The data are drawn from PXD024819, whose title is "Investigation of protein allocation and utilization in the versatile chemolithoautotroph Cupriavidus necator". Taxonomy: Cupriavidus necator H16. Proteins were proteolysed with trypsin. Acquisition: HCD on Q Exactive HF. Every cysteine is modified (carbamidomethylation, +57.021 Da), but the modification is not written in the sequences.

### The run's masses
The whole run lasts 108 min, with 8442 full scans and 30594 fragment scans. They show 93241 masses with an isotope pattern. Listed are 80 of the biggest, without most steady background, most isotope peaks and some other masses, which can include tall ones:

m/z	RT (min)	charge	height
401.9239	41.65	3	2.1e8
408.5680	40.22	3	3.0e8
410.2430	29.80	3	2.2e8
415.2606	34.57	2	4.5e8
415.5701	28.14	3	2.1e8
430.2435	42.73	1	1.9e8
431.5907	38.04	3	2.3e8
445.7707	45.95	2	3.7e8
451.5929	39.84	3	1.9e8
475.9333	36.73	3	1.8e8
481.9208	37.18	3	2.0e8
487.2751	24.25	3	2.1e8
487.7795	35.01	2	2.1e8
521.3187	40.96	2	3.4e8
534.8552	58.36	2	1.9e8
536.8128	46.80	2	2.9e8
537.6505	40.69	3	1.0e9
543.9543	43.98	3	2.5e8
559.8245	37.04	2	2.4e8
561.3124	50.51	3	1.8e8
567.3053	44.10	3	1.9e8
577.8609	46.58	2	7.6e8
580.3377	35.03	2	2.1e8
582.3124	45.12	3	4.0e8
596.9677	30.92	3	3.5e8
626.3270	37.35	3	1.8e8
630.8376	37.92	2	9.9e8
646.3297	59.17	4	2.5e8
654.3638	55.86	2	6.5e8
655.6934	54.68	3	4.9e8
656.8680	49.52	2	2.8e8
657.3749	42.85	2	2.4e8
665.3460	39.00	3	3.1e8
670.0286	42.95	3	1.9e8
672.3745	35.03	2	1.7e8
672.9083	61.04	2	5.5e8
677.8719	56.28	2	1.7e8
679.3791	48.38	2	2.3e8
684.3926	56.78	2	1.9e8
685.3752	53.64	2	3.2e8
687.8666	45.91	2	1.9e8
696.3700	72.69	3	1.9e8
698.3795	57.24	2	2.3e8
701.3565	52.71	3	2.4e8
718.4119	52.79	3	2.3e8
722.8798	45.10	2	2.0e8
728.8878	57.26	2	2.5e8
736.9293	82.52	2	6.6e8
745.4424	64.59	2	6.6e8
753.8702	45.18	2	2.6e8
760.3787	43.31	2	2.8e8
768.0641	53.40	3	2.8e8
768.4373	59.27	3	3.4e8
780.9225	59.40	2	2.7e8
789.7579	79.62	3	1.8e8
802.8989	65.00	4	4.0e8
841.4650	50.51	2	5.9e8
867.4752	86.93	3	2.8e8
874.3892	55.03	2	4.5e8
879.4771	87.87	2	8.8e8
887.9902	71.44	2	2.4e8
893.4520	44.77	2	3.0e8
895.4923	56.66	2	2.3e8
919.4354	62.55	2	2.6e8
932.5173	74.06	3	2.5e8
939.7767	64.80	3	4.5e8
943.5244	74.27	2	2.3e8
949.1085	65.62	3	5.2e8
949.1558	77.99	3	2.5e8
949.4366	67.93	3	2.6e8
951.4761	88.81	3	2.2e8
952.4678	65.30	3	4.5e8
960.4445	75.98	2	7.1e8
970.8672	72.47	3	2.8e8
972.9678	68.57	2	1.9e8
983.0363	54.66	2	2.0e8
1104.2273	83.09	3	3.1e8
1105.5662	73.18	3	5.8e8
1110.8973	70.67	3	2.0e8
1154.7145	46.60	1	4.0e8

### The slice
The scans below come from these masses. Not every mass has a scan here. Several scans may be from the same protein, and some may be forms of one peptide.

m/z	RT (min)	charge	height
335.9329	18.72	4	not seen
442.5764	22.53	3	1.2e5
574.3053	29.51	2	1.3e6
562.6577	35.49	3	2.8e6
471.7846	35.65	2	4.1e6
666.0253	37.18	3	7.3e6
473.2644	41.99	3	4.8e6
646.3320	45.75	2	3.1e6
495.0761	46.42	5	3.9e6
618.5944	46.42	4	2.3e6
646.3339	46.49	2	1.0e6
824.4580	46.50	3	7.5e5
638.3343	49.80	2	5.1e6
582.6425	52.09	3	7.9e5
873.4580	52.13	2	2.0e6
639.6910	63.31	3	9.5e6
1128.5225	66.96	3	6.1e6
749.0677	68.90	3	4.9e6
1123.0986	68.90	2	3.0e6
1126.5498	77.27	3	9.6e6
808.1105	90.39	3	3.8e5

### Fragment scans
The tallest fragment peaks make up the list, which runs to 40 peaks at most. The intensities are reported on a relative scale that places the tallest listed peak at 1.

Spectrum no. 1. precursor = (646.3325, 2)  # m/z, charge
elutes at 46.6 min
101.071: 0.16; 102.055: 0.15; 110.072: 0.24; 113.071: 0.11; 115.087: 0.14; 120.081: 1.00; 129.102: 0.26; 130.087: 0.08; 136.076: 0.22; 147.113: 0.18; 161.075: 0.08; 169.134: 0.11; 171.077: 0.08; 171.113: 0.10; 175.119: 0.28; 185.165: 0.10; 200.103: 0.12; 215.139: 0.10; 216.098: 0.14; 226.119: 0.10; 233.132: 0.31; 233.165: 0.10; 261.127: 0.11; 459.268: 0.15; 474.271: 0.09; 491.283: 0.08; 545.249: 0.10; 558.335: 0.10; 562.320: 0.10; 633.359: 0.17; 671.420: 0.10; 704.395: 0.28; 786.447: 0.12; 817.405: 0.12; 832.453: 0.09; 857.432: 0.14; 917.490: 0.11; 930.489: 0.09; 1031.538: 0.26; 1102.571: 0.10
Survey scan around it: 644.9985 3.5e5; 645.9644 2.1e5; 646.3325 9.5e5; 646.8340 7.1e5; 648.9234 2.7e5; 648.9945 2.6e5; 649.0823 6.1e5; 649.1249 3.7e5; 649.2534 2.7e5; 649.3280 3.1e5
Annotated peaks:
175.119 y1 +R
474.271 y4 +LGE
817.405 y7 +EVD
930.489 y8 +L
1031.538 y9 +T
261.127 b2 +M(+15.99)I
233.132 a2
102.055 immonium E
Proposed sequence: M(+15.99)ITLEVDLGER
Confidence in the match: very high
Alternatives: none
From: 3-dehydroquinate synthase (aroB, Q0K669)
Probably mixed in: GMGGAMDLVAGVGR/2 at m/z 645.82, with y5 459.268, y6 558.335, y7 671.420, y8 786.447, y9 917.490, y12 1102.571

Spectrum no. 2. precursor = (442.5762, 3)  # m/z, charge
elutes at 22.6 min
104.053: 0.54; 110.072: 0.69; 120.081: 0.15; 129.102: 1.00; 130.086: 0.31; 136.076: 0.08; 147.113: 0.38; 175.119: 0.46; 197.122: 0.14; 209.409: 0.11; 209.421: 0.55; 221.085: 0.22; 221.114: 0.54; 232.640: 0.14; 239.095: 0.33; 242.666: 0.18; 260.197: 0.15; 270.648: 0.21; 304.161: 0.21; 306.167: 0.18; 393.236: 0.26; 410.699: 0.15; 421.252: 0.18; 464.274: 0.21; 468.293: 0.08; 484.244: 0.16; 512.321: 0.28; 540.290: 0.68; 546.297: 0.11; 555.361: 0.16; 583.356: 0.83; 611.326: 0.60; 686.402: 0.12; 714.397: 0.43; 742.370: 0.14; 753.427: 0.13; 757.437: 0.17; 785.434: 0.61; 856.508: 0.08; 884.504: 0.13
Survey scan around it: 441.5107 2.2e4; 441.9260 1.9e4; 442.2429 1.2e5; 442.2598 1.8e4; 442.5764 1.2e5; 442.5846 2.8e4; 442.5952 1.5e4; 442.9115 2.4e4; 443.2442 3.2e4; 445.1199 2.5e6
Annotated peaks:
175.119 y1 +R
304.161 y2 +E
221.114 y3^2+ +H
540.290 y4 +V
270.648 y4^2+
611.326 y5 +A
306.167 y5^2+
742.370 y6 +M
512.321 b4
583.356 b5 +A
714.397 b6 +M
785.434 b7 +A
884.504 b8 +V
555.361 a5
686.402 a6
757.437 a7
856.508 a8
104.053 immonium M
110.072 immonium H
Proposed sequence: LREIAMAVHER isolated at M+1
Confidence in the match: very high
Alternatives: none
From: Mannose-6-phosphate isomerase (H16_B1152, Q0K231)

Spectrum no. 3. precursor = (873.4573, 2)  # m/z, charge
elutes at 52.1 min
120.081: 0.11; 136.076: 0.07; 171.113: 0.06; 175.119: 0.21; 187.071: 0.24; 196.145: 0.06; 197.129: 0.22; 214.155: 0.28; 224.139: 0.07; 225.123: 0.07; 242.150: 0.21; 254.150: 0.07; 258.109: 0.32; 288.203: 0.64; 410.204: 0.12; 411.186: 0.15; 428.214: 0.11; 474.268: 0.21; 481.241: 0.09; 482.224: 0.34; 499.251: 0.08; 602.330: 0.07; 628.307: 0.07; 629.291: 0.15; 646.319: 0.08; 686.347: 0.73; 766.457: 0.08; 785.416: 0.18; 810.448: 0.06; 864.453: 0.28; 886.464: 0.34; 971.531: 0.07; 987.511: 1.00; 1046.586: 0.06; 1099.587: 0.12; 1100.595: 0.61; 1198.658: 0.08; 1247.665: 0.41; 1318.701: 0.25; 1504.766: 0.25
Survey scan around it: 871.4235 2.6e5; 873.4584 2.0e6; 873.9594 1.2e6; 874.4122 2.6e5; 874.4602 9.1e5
Annotated peaks:
175.119 y1 +R
288.203 y2 +L
474.268 y4 +AD
686.347 y6 +PD
785.416 y7 +V
886.464 y8 +T
987.511 y9 +T
1100.595 y10 +I
1247.665 y11 +F
1318.701 y12 +A
1504.766 y14 +GE
242.150 b2 +QL
428.214 b4 +GE
499.251 b5 +A
646.319 b6 +F
224.139 b2-18
225.123 b2-17
410.204 b4-18
411.186 b4-17
481.241 b5-18
482.224 b5-17
628.307 b6-18
629.291 b6-17
214.155 a2
864.453 prec-18^2+
171.113 LG internal
187.071 GE internal
197.129 VP internal
258.109 GEA internal
120.081 immonium F
Proposed sequence: QLGEAFITTVPDADLR
Confidence in the match: very high
Alternatives: none
From: 3-dehydroquinate synthase (aroB, Q0K669)

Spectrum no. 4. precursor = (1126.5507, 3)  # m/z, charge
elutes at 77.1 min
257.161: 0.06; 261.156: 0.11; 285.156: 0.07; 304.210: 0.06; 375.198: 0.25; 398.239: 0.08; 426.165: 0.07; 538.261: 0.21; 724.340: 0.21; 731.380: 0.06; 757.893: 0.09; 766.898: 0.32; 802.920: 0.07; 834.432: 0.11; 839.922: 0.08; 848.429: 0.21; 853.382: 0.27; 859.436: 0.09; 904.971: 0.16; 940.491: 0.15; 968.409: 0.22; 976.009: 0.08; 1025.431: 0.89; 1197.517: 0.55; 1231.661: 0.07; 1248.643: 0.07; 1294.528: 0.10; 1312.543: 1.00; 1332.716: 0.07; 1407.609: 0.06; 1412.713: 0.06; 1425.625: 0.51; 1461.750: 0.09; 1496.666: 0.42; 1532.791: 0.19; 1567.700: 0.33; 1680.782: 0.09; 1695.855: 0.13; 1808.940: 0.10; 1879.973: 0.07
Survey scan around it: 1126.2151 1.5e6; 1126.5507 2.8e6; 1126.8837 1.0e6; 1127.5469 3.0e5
Annotated peaks:
375.198 y3 +AER
538.261 y4 +Y
724.340 y5 +W
853.382 y6 +E
968.409 y7 +D
1025.431 y8 +G
1197.517 y10 +AT
1312.543 y11 +D
1425.625 y12 +L
1496.666 y13 +A
1567.700 y14 +A
1680.782 y15 +L
285.156 b4
398.239 b5 +L
1231.661 b12
1332.716 b13 +T
1461.750 b14 +E
731.380 b14^2+
1532.791 b15 +A
766.898 b15^2+
1695.855 b16 +Y
848.429 b16^2+
1808.940 b17 +L
904.971 b17^2+
1879.973 b18 +A
940.491 b18^2+
976.009 b19^2+ +A
1294.528 y11-18
1407.609 y12-18
757.893 b15-18^2+
839.922 b16-17^2+
257.161 a4
Proposed sequence: GAGVLQNPIMHLTEAYLAALDATGDEWYAER isolated at M+2
Confidence in the match: very high
Alternatives: none
From: Mannose-6-phosphate isomerase (H16_B1152, Q0K231)

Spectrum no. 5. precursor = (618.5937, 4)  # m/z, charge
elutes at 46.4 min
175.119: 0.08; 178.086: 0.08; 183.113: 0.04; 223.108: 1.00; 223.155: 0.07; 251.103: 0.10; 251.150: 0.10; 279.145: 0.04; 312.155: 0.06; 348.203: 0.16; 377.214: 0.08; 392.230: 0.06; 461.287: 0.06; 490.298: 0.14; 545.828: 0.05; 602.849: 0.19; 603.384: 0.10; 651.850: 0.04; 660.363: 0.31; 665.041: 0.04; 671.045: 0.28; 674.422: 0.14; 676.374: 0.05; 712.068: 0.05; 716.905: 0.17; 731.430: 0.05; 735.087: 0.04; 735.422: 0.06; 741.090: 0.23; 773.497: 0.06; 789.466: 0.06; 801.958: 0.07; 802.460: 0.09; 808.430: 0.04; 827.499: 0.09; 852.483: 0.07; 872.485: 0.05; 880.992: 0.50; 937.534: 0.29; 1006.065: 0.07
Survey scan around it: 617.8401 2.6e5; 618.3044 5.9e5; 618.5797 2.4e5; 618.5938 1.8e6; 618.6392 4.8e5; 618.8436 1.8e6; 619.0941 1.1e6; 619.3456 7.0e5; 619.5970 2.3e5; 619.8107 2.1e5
Annotated peaks:
175.119 y1 +R
545.828 y9^2+
602.849 y10^2+ +N
660.363 y11^2+ +D
716.905 y12^2+ +L
801.958 y14^2+ +GL
852.483 y15^2+ +T
880.992 y16^2+ +G
937.534 y17^2+ +I
1006.065 y18^2+ +H
671.045 y18^3+
741.090 y20^3+ +PI
251.103 b2 +SY
651.850 y11-17^2+
872.485 y16-17^2+
223.108 a2
223.155 IH-28 internal
251.150 IH internal
348.203 PIH internal
461.287 PIHI internal
802.460 y14^2+ 13C
Proposed sequence: SYPIHIGTGLLDNAELLRPHVR
Confidence in the match: very high
Alternatives: none
From: 3-dehydroquinate synthase (aroB, Q0K669)

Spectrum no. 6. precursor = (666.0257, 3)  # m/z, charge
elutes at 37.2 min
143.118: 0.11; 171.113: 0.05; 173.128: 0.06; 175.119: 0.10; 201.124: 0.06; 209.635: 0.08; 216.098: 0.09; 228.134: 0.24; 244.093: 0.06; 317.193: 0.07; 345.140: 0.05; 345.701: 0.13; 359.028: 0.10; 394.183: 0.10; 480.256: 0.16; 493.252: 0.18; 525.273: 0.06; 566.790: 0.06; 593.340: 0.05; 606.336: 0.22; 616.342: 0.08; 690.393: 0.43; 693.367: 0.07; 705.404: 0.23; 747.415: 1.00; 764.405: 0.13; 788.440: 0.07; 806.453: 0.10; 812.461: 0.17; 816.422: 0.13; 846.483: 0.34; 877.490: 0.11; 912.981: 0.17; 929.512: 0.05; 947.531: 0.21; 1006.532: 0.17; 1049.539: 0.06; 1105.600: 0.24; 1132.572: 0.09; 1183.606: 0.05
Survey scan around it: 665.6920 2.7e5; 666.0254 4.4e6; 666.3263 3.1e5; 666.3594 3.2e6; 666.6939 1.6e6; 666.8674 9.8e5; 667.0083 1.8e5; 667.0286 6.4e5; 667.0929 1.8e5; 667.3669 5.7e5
Annotated peaks:
175.119 y1 +R
317.193 y3 +AA
480.256 y4 +Y
593.340 y5 +L
690.393 y6 +P
345.701 y6^2+
747.415 y7 +G
846.483 y8 +V
947.531 y9 +T
394.183 b4
493.252 b5 +V
606.336 b6 +I
705.404 b7 +V
806.453 b8 +T
1049.539 b10 +NE
525.273 b10^2+
788.440 b8-18
1132.572 b11-18
566.790 b11-18^2+
693.367 b14-18^2+
143.118 AV-28 internal
171.113 AV internal
173.128 VT-28 internal
201.124 VT internal
216.098 TN internal
244.093 NE internal
345.140 TNE internal
Proposed sequence: GQHAVIVTNETVGPLYAAR
Confidence in the match: very high
Alternatives: none
From: 3-dehydroquinate synthase (aroB, Q0K669)

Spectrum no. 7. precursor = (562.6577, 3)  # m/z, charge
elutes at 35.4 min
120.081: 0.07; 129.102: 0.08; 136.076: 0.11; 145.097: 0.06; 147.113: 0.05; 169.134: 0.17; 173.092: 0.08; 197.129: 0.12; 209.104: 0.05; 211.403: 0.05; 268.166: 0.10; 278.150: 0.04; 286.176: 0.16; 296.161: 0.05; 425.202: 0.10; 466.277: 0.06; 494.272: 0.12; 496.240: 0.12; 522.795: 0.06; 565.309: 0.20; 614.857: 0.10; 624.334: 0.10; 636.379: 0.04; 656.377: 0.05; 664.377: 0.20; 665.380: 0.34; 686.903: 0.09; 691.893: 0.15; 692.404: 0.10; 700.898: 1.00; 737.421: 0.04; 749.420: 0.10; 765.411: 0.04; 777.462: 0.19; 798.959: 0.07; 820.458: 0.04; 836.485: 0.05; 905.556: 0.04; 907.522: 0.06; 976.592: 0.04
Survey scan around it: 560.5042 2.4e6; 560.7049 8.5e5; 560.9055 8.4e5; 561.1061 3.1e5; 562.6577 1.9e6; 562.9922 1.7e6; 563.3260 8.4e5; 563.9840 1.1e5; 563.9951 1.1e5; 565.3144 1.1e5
Annotated peaks:
173.092 b2 +AT
286.176 b3 +L
494.272 b5 +AH
565.309 b6 +A
664.377 b7 +V
777.462 b8 +L
905.556 b9 +K
665.380 b13^2+
700.898 b14^2+ +A
749.420 b15^2+ +P
798.959 b16^2+ +V
268.166 b3-18
656.377 b13-18^2+
691.893 b14-18^2+
145.097 a2
466.277 a5
636.379 a7
169.134 PV-28 internal
197.129 PV internal
209.104 AH internal
278.150 PPT-18 internal
296.161 PPT internal
425.202 PPTE internal
496.240 PPTEA internal
Proposed sequence: ATLAHAVLKPPTEAPVA
Confidence in the match: very high
Alternatives: none
From: 3-dehydroquinate synthase (aroB, Q0K669)

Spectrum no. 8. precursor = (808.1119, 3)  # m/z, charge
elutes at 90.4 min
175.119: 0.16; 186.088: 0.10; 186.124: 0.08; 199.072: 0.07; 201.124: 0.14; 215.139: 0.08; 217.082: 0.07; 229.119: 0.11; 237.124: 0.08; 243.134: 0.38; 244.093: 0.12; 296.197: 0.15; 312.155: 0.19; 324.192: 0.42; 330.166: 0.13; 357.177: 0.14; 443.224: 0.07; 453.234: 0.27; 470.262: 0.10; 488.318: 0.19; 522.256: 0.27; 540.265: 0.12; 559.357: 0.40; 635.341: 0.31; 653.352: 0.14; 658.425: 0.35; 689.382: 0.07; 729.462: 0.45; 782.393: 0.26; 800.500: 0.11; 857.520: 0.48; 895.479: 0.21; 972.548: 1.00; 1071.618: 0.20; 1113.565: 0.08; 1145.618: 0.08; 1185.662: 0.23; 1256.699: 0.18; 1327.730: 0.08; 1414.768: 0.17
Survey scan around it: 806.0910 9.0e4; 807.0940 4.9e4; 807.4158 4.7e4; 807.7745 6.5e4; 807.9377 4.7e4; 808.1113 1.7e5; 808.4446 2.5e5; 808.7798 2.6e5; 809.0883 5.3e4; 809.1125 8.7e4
Annotated peaks:
175.119 y1 +R
488.318 y4 +SLL
559.357 y5 +A
658.425 y6 +V
729.462 y7 +A
800.500 y8 +A
857.520 y9 +G
972.548 y10 +D
1071.618 y11 +V
1185.662 y12 +N
1256.699 y13 +A
1327.730 y14 +A
1414.768 y15 +S
324.192 b3 +(-17.03)-QVI
453.234 b4 +E
540.265 b5 +S
653.352 b6 +I
782.393 b7 +E
895.479 b8 +L
522.256 b5-18
635.341 b6-18
296.197 a3
186.088 AN internal
199.072 ES-18 internal
201.124 SI internal
215.139 IE-28 internal
217.082 ES internal
243.134 IE internal
244.093 DGA internal
312.155 IES-18 internal
330.166 IES internal
Proposed sequence: (-17.03)-QVIESIELLSAANVDGAAVASLLR
Confidence in the match: very high
Alternatives: none
From: DUF1177 domain-containing protein (H16_A2301, Q0K9C4)

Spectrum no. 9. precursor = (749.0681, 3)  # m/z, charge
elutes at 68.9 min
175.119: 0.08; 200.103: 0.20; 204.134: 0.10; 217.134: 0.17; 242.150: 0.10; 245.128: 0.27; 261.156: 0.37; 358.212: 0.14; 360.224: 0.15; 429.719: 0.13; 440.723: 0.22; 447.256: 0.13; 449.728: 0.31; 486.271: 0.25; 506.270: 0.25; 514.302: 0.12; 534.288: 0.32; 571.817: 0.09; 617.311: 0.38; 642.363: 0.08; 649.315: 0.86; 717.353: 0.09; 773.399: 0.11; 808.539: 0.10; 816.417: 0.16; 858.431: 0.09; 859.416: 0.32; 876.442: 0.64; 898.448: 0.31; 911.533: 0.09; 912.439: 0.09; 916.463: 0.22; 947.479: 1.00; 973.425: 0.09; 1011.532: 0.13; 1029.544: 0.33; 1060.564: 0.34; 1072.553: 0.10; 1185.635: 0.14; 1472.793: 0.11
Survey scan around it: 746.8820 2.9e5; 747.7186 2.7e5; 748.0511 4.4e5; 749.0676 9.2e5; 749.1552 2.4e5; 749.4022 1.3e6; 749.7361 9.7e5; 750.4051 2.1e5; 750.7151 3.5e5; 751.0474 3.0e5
Annotated peaks:
204.134 y2 +GK
261.156 y3 +G
360.224 y4 +V
447.256 y5 +S
534.288 y6 +S
649.315 y7 +D
876.442 y9 +QV
947.479 y10 +A
1060.564 y11 +L
1472.793 y15
514.302 b5
642.363 b6 +Q
773.399 b7 +M
1072.553 b10 +PTT
1185.635 b11 +L
858.431 y9-18
859.416 y9-17
429.719 y9-18^2+
200.103 AQ internal
217.134 PF-28 internal
242.150 IQ internal
245.128 PF internal
358.212 PFI internal
486.271 PFIQ internal
617.311 PFIQM internal
Proposed sequence: GVPFIQMPTTLLAQVDSSVGGK
Confidence in the match: very high
Alternatives: none
From: 3-dehydroquinate synthase (aroB, Q0K669)

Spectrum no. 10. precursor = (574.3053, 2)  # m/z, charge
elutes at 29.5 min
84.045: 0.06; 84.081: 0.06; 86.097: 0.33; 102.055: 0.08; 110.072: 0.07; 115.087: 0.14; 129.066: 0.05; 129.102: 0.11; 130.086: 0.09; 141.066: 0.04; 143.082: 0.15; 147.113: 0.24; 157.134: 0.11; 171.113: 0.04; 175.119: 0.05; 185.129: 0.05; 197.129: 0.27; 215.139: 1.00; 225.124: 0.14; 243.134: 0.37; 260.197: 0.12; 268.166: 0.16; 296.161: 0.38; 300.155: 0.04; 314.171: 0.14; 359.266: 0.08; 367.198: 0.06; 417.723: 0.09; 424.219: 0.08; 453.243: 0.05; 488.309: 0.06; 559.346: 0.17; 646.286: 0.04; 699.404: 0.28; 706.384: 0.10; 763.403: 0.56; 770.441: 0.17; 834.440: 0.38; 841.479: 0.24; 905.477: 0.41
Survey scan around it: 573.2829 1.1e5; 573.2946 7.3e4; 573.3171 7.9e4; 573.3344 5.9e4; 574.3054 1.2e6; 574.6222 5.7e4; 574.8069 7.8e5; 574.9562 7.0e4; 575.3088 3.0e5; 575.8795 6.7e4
Annotated peaks:
147.113 y1 +K
260.197 y2 +I
359.266 y3 +V
488.309 y4 +E
559.346 y5 +A
706.384 y6 +M(+15.99)
763.403 y7 +G
834.440 y8 +A
417.723 y8^2+
905.477 y9 +A
453.243 y9^2+
243.134 b2 +EL
314.171 b3 +A
129.102 y1-18
130.086 y1-17
699.404 y7-64
770.441 y8-64
841.479 y9-64
225.124 b2-18
296.161 b3-18
367.198 b4-18
424.219 b5-18
102.055 a1
215.139 a2
115.087 AA-28 internal
129.066 AG internal
143.082 AA internal
157.134 LA-28 internal
185.129 LA internal
300.155 AEV internal
84.045 immonium E-18
84.081 immonium K-17
86.097 immonium L/I
Proposed sequence: ELAAGM(+15.99)AEVIK
Confidence in the match: very high
Alternatives: none
From: 3-dehydroquinate synthase (aroB, Q0K669)

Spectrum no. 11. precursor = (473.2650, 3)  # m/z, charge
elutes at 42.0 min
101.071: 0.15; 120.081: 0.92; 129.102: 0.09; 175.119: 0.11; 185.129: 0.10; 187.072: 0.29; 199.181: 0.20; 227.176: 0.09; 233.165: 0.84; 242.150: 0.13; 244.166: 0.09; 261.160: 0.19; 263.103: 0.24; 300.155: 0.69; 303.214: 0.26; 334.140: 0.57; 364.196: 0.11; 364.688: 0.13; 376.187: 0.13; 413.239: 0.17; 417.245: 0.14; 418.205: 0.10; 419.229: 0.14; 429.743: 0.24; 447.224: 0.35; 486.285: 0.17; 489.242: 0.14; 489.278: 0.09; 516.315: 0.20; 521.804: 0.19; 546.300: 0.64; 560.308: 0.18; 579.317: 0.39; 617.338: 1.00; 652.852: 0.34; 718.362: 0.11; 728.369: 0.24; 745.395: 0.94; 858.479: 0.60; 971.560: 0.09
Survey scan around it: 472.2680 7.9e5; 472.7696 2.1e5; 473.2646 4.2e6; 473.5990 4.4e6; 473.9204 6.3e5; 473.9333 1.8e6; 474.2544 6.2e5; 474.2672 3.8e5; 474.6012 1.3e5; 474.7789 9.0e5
Annotated peaks:
303.214 y2 +RK
489.278 y4 +AD
546.300 y5 +G
617.338 y6 +A
745.395 y7 +Q
858.479 y8 +L
429.743 y8^2+
971.560 y9 +L
486.285 y9^2+
521.804 y10^2+ +A
579.317 y11^2+ +D
652.852 y12^2+ +F
261.160 b2 +IF
376.187 b3 +D
447.224 b4 +A
560.308 b5 +L
129.102 y1-18
728.369 y7-17
364.196 y7-18^2+
364.688 y7-17^2+
233.165 a2
419.229 a4
185.129 AL internal
187.072 DA internal
199.181 LL-28 internal
227.176 LL internal
242.150 LQ internal
263.103 FD internal
300.155 DAL internal
334.140 FDA internal
413.239 DALL internal
101.071 immonium Q
120.081 immonium F
Proposed sequence: IFDALLQAGADRK
Confidence in the match: very high
Alternatives: none
From: 3-dehydroquinate synthase (aroB, Q0K669)

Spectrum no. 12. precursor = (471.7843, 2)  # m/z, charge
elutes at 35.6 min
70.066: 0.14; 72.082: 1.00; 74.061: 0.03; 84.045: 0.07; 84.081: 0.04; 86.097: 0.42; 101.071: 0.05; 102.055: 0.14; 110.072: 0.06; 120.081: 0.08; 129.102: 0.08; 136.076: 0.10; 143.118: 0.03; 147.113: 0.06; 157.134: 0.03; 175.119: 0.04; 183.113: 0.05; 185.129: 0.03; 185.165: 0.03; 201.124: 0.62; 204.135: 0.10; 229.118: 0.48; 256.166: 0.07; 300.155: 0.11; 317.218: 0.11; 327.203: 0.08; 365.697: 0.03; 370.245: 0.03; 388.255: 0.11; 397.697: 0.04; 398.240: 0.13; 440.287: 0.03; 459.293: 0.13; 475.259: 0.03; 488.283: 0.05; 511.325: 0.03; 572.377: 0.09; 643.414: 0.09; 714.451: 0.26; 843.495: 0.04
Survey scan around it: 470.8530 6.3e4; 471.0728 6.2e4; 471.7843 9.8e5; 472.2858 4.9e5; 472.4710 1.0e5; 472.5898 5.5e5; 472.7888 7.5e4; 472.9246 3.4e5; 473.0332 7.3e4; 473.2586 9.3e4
Annotated peaks:
147.113 y1 +K
204.135 y2 +G
317.218 y3 +L
388.255 y4 +A
459.293 y5 +A
572.377 y6 +L
643.414 y7 +A
714.451 y8 +A
843.495 y9 +E
229.118 b2 +VE
300.155 b3 +A
129.102 y1-18
370.245 y4-18
201.124 a2
157.134 AL-28 internal
185.129 AL internal
256.166 AAL internal
327.203 AALA internal
72.082 immonium V
84.045 immonium E-18
84.081 immonium K-17
86.097 immonium L/I
102.055 immonium E
Proposed sequence: VEAALAALGK
Confidence in the match: very high
Alternatives: none
From: 3-dehydroquinate synthase (aroB, Q0K669)

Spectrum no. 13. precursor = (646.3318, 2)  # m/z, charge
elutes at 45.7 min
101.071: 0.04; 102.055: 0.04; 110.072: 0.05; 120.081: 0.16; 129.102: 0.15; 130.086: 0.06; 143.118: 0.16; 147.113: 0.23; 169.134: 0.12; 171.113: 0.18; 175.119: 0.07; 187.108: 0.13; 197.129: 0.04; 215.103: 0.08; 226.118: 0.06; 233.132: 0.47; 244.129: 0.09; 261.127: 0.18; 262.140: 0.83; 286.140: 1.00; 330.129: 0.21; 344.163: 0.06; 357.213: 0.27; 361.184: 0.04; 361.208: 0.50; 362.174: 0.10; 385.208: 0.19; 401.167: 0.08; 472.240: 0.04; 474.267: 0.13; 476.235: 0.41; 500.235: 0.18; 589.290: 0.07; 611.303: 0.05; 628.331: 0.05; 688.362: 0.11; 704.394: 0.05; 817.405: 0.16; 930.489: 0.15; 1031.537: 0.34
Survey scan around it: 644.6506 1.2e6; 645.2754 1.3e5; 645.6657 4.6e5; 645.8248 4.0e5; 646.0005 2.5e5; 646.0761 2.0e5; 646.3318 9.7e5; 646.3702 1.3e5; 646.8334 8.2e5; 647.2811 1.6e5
The same precursor as scan 1. Shared peaks include that scan's b2, y1, y4, y7, y8 and y9.
Annotated peaks:
175.119 y1 +R
361.184 y3 +GE
474.267 y4 +L
589.290 y5 +D
688.362 y6 +V
817.405 y7 +E
930.489 y8 +L
1031.537 y9 +T
261.127 b2 +M(+15.99)I
362.174 b3 +T
197.129 b2-64
344.163 b3-18
233.132 a2
286.140 DLG internal
385.208 VDLG internal
102.055 immonium E
Proposed sequence: M(+15.99)ITLEVDLGER
Confidence in the match: very high
Alternatives: none
From: 3-dehydroquinate synthase (aroB, Q0K669)

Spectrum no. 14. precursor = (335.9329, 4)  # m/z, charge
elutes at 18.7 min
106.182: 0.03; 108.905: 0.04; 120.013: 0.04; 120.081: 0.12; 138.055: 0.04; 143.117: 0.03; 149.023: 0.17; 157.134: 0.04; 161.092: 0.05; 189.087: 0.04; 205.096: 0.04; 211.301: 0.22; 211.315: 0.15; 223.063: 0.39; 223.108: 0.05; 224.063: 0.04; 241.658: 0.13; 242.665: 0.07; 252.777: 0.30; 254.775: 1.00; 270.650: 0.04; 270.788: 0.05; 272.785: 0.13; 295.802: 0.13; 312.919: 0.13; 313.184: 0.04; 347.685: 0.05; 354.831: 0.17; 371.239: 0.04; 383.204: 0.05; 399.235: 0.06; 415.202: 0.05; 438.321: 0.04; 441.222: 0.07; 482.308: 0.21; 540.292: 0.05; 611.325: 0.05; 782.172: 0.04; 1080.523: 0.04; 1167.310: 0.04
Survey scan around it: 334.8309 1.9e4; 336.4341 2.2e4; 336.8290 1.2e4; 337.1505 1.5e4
Annotated peaks:
441.222 y3 +HER
540.292 y4 +V
270.650 y4^2+
611.325 y5 +A
415.202 y7^2+ +AM(+15.99)
399.235 b3 +LRE
383.204 y7-64^2+
371.239 a3
Proposed sequence: LREIAM(+15.99)AVHER
Confidence in the match: high
Alternatives: none
From: Mannose-6-phosphate isomerase (H16_B1152, Q0K231)

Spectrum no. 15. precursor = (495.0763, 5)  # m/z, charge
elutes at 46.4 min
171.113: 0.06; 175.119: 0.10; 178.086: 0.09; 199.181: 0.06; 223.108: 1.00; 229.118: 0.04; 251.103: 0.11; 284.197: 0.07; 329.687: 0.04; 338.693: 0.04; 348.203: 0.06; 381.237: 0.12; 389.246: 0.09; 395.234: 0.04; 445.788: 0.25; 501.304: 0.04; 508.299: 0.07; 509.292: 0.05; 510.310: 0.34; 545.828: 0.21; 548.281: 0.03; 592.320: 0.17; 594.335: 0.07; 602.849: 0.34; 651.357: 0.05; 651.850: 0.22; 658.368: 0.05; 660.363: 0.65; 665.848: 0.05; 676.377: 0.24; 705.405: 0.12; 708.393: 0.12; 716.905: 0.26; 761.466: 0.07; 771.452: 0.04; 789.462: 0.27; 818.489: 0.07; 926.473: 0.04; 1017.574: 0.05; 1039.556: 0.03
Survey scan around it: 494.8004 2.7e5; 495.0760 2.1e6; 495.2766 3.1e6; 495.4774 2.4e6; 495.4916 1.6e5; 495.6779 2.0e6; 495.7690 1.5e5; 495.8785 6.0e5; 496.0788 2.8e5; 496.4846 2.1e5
The same neutral mass as scan 5, in a different charge state and at about the same time. The peaks in common include scan 5's b2, y1, y9^2+, y10^2+, y11^2+ and y12^2+.
Annotated peaks:
175.119 y1 +R
508.299 y4 +PHV
389.246 y6^2+ +LR
445.788 y7^2+ +L
510.310 y8^2+ +E
545.828 y9^2+ +A
602.849 y10^2+ +N
660.363 y11^2+ +D
716.905 y12^2+ +L
251.103 b2 +SY
926.473 b9
1039.556 b10 +L
501.304 y8-18^2+
594.335 y10-17^2+
651.357 y11-18^2+
651.850 y11-17^2+
708.393 y12-17^2+
223.108 a2
229.118 LD internal
348.203 PIH internal
Proposed sequence: SYPIHIGTGLLDNAELLRPHVR
Confidence in the match: very high
Alternatives: none
From: 3-dehydroquinate synthase (aroB, Q0K669)
Probably mixed in: AVIIGFNVR/2 at m/z 494.80, with b2 171.113, b3 284.197, y5 592.320, y6 705.405, y7 818.489

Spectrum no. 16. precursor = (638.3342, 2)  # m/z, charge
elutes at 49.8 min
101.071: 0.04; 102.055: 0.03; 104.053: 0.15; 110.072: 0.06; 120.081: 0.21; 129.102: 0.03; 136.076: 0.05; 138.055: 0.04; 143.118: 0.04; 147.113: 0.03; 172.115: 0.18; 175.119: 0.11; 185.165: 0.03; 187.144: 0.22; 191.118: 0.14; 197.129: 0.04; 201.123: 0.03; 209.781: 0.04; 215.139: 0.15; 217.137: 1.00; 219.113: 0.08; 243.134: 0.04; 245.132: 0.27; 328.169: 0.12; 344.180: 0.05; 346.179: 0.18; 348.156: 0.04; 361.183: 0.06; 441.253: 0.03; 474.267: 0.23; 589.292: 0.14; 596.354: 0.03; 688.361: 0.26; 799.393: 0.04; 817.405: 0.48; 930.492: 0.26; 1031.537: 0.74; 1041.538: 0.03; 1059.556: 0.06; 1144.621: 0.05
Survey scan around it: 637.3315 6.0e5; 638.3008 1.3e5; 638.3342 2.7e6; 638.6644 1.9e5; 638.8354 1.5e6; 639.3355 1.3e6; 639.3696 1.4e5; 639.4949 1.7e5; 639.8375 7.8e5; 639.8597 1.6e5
Compared with scan 13, the neutral mass is about 16.00 Da lighter. Shared peaks include scan 13's y1, y3, y4, y5, y6, y7, y8 and y9. Moved by the same mass: scan 13's b2 to 245.132, b3 to 346.179.
Annotated peaks:
175.119 y1 +R
361.183 y3 +GE
474.267 y4 +L
589.292 y5 +D
688.361 y6 +V
817.405 y7 +E
930.492 y8 +L
1031.537 y9 +T
1144.621 y10 +I
245.132 b2 +MI
346.179 b3 +T
799.393 y7-18
328.169 b3-18
441.253 b4-18
217.137 a2
187.144 IT-28 internal
197.129 IT-18 internal
215.139 IT internal
243.134 LE internal
344.180 TLE internal
102.055 immonium E
104.053 immonium M
Proposed sequence: MITLEVDLGER
Confidence in the match: very high
Alternatives: none
From: 3-dehydroquinate synthase (aroB, Q0K669)

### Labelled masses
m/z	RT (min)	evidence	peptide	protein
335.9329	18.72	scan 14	LREIAM(+15.99)AVHER	Mannose-6-phosphate isomerase (Q0K231)
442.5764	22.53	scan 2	LREIAMAVHER isolated at M+1	Mannose-6-phosphate isomerase (Q0K231)
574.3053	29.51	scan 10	ELAAGM(+15.99)AEVIK	aroB
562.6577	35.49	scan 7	ATLAHAVLKPPTEAPVA	aroB
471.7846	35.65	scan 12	VEAALAALGK	aroB
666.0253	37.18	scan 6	GQHAVIVTNETVGPLYAAR	aroB
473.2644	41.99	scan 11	IFDALLQAGADRK	aroB
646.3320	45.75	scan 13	M(+15.99)ITLEVDLGER	aroB
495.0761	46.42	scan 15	SYPIHIGTGLLDNAELLRPHVR	aroB
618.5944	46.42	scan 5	SYPIHIGTGLLDNAELLRPHVR	aroB
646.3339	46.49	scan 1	M(+15.99)ITLEVDLGER	aroB
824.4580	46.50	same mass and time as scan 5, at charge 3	SYPIHIGTGLLDNAELLRPHVR	aroB
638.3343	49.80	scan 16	MITLEVDLGER	aroB
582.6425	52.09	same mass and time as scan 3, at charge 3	QLGEAFITTVPDADLR	aroB
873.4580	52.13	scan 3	QLGEAFITTVPDADLR	aroB
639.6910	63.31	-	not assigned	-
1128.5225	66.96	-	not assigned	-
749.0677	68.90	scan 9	GVPFIQMPTTLLAQVDSSVGGK	aroB
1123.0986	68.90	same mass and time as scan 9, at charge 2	GVPFIQMPTTLLAQVDSSVGGK	aroB
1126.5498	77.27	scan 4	GAGVLQNPIMHLTEAYLAALDATGDEWYAER isolated at M+2	Mannose-6-phosphate isomerase (Q0K231)
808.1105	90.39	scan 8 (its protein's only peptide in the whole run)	(-17.03)-QVIESIELLSAANVDGAAVASLLR	DUF1177 domain-containing protein (Q0K9C4) (rests on one peptide)

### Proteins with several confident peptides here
- Scans 1, 3, 5, 6, 7, 9, 10, 11, 12, 13, 15 and 16: 9 peptides of 3-dehydroquinate synthase (aroB, Q0K669). These scans cover residues 1-62, 84-96, 121-142, 177-187 and 336-368 of its 368 residues.
- Scans 2, 4 and 14: 2 peptides of Mannose-6-phosphate isomerase (H16_B1152, Q0K231). These scans cover residues 167-208 of its 376 residues.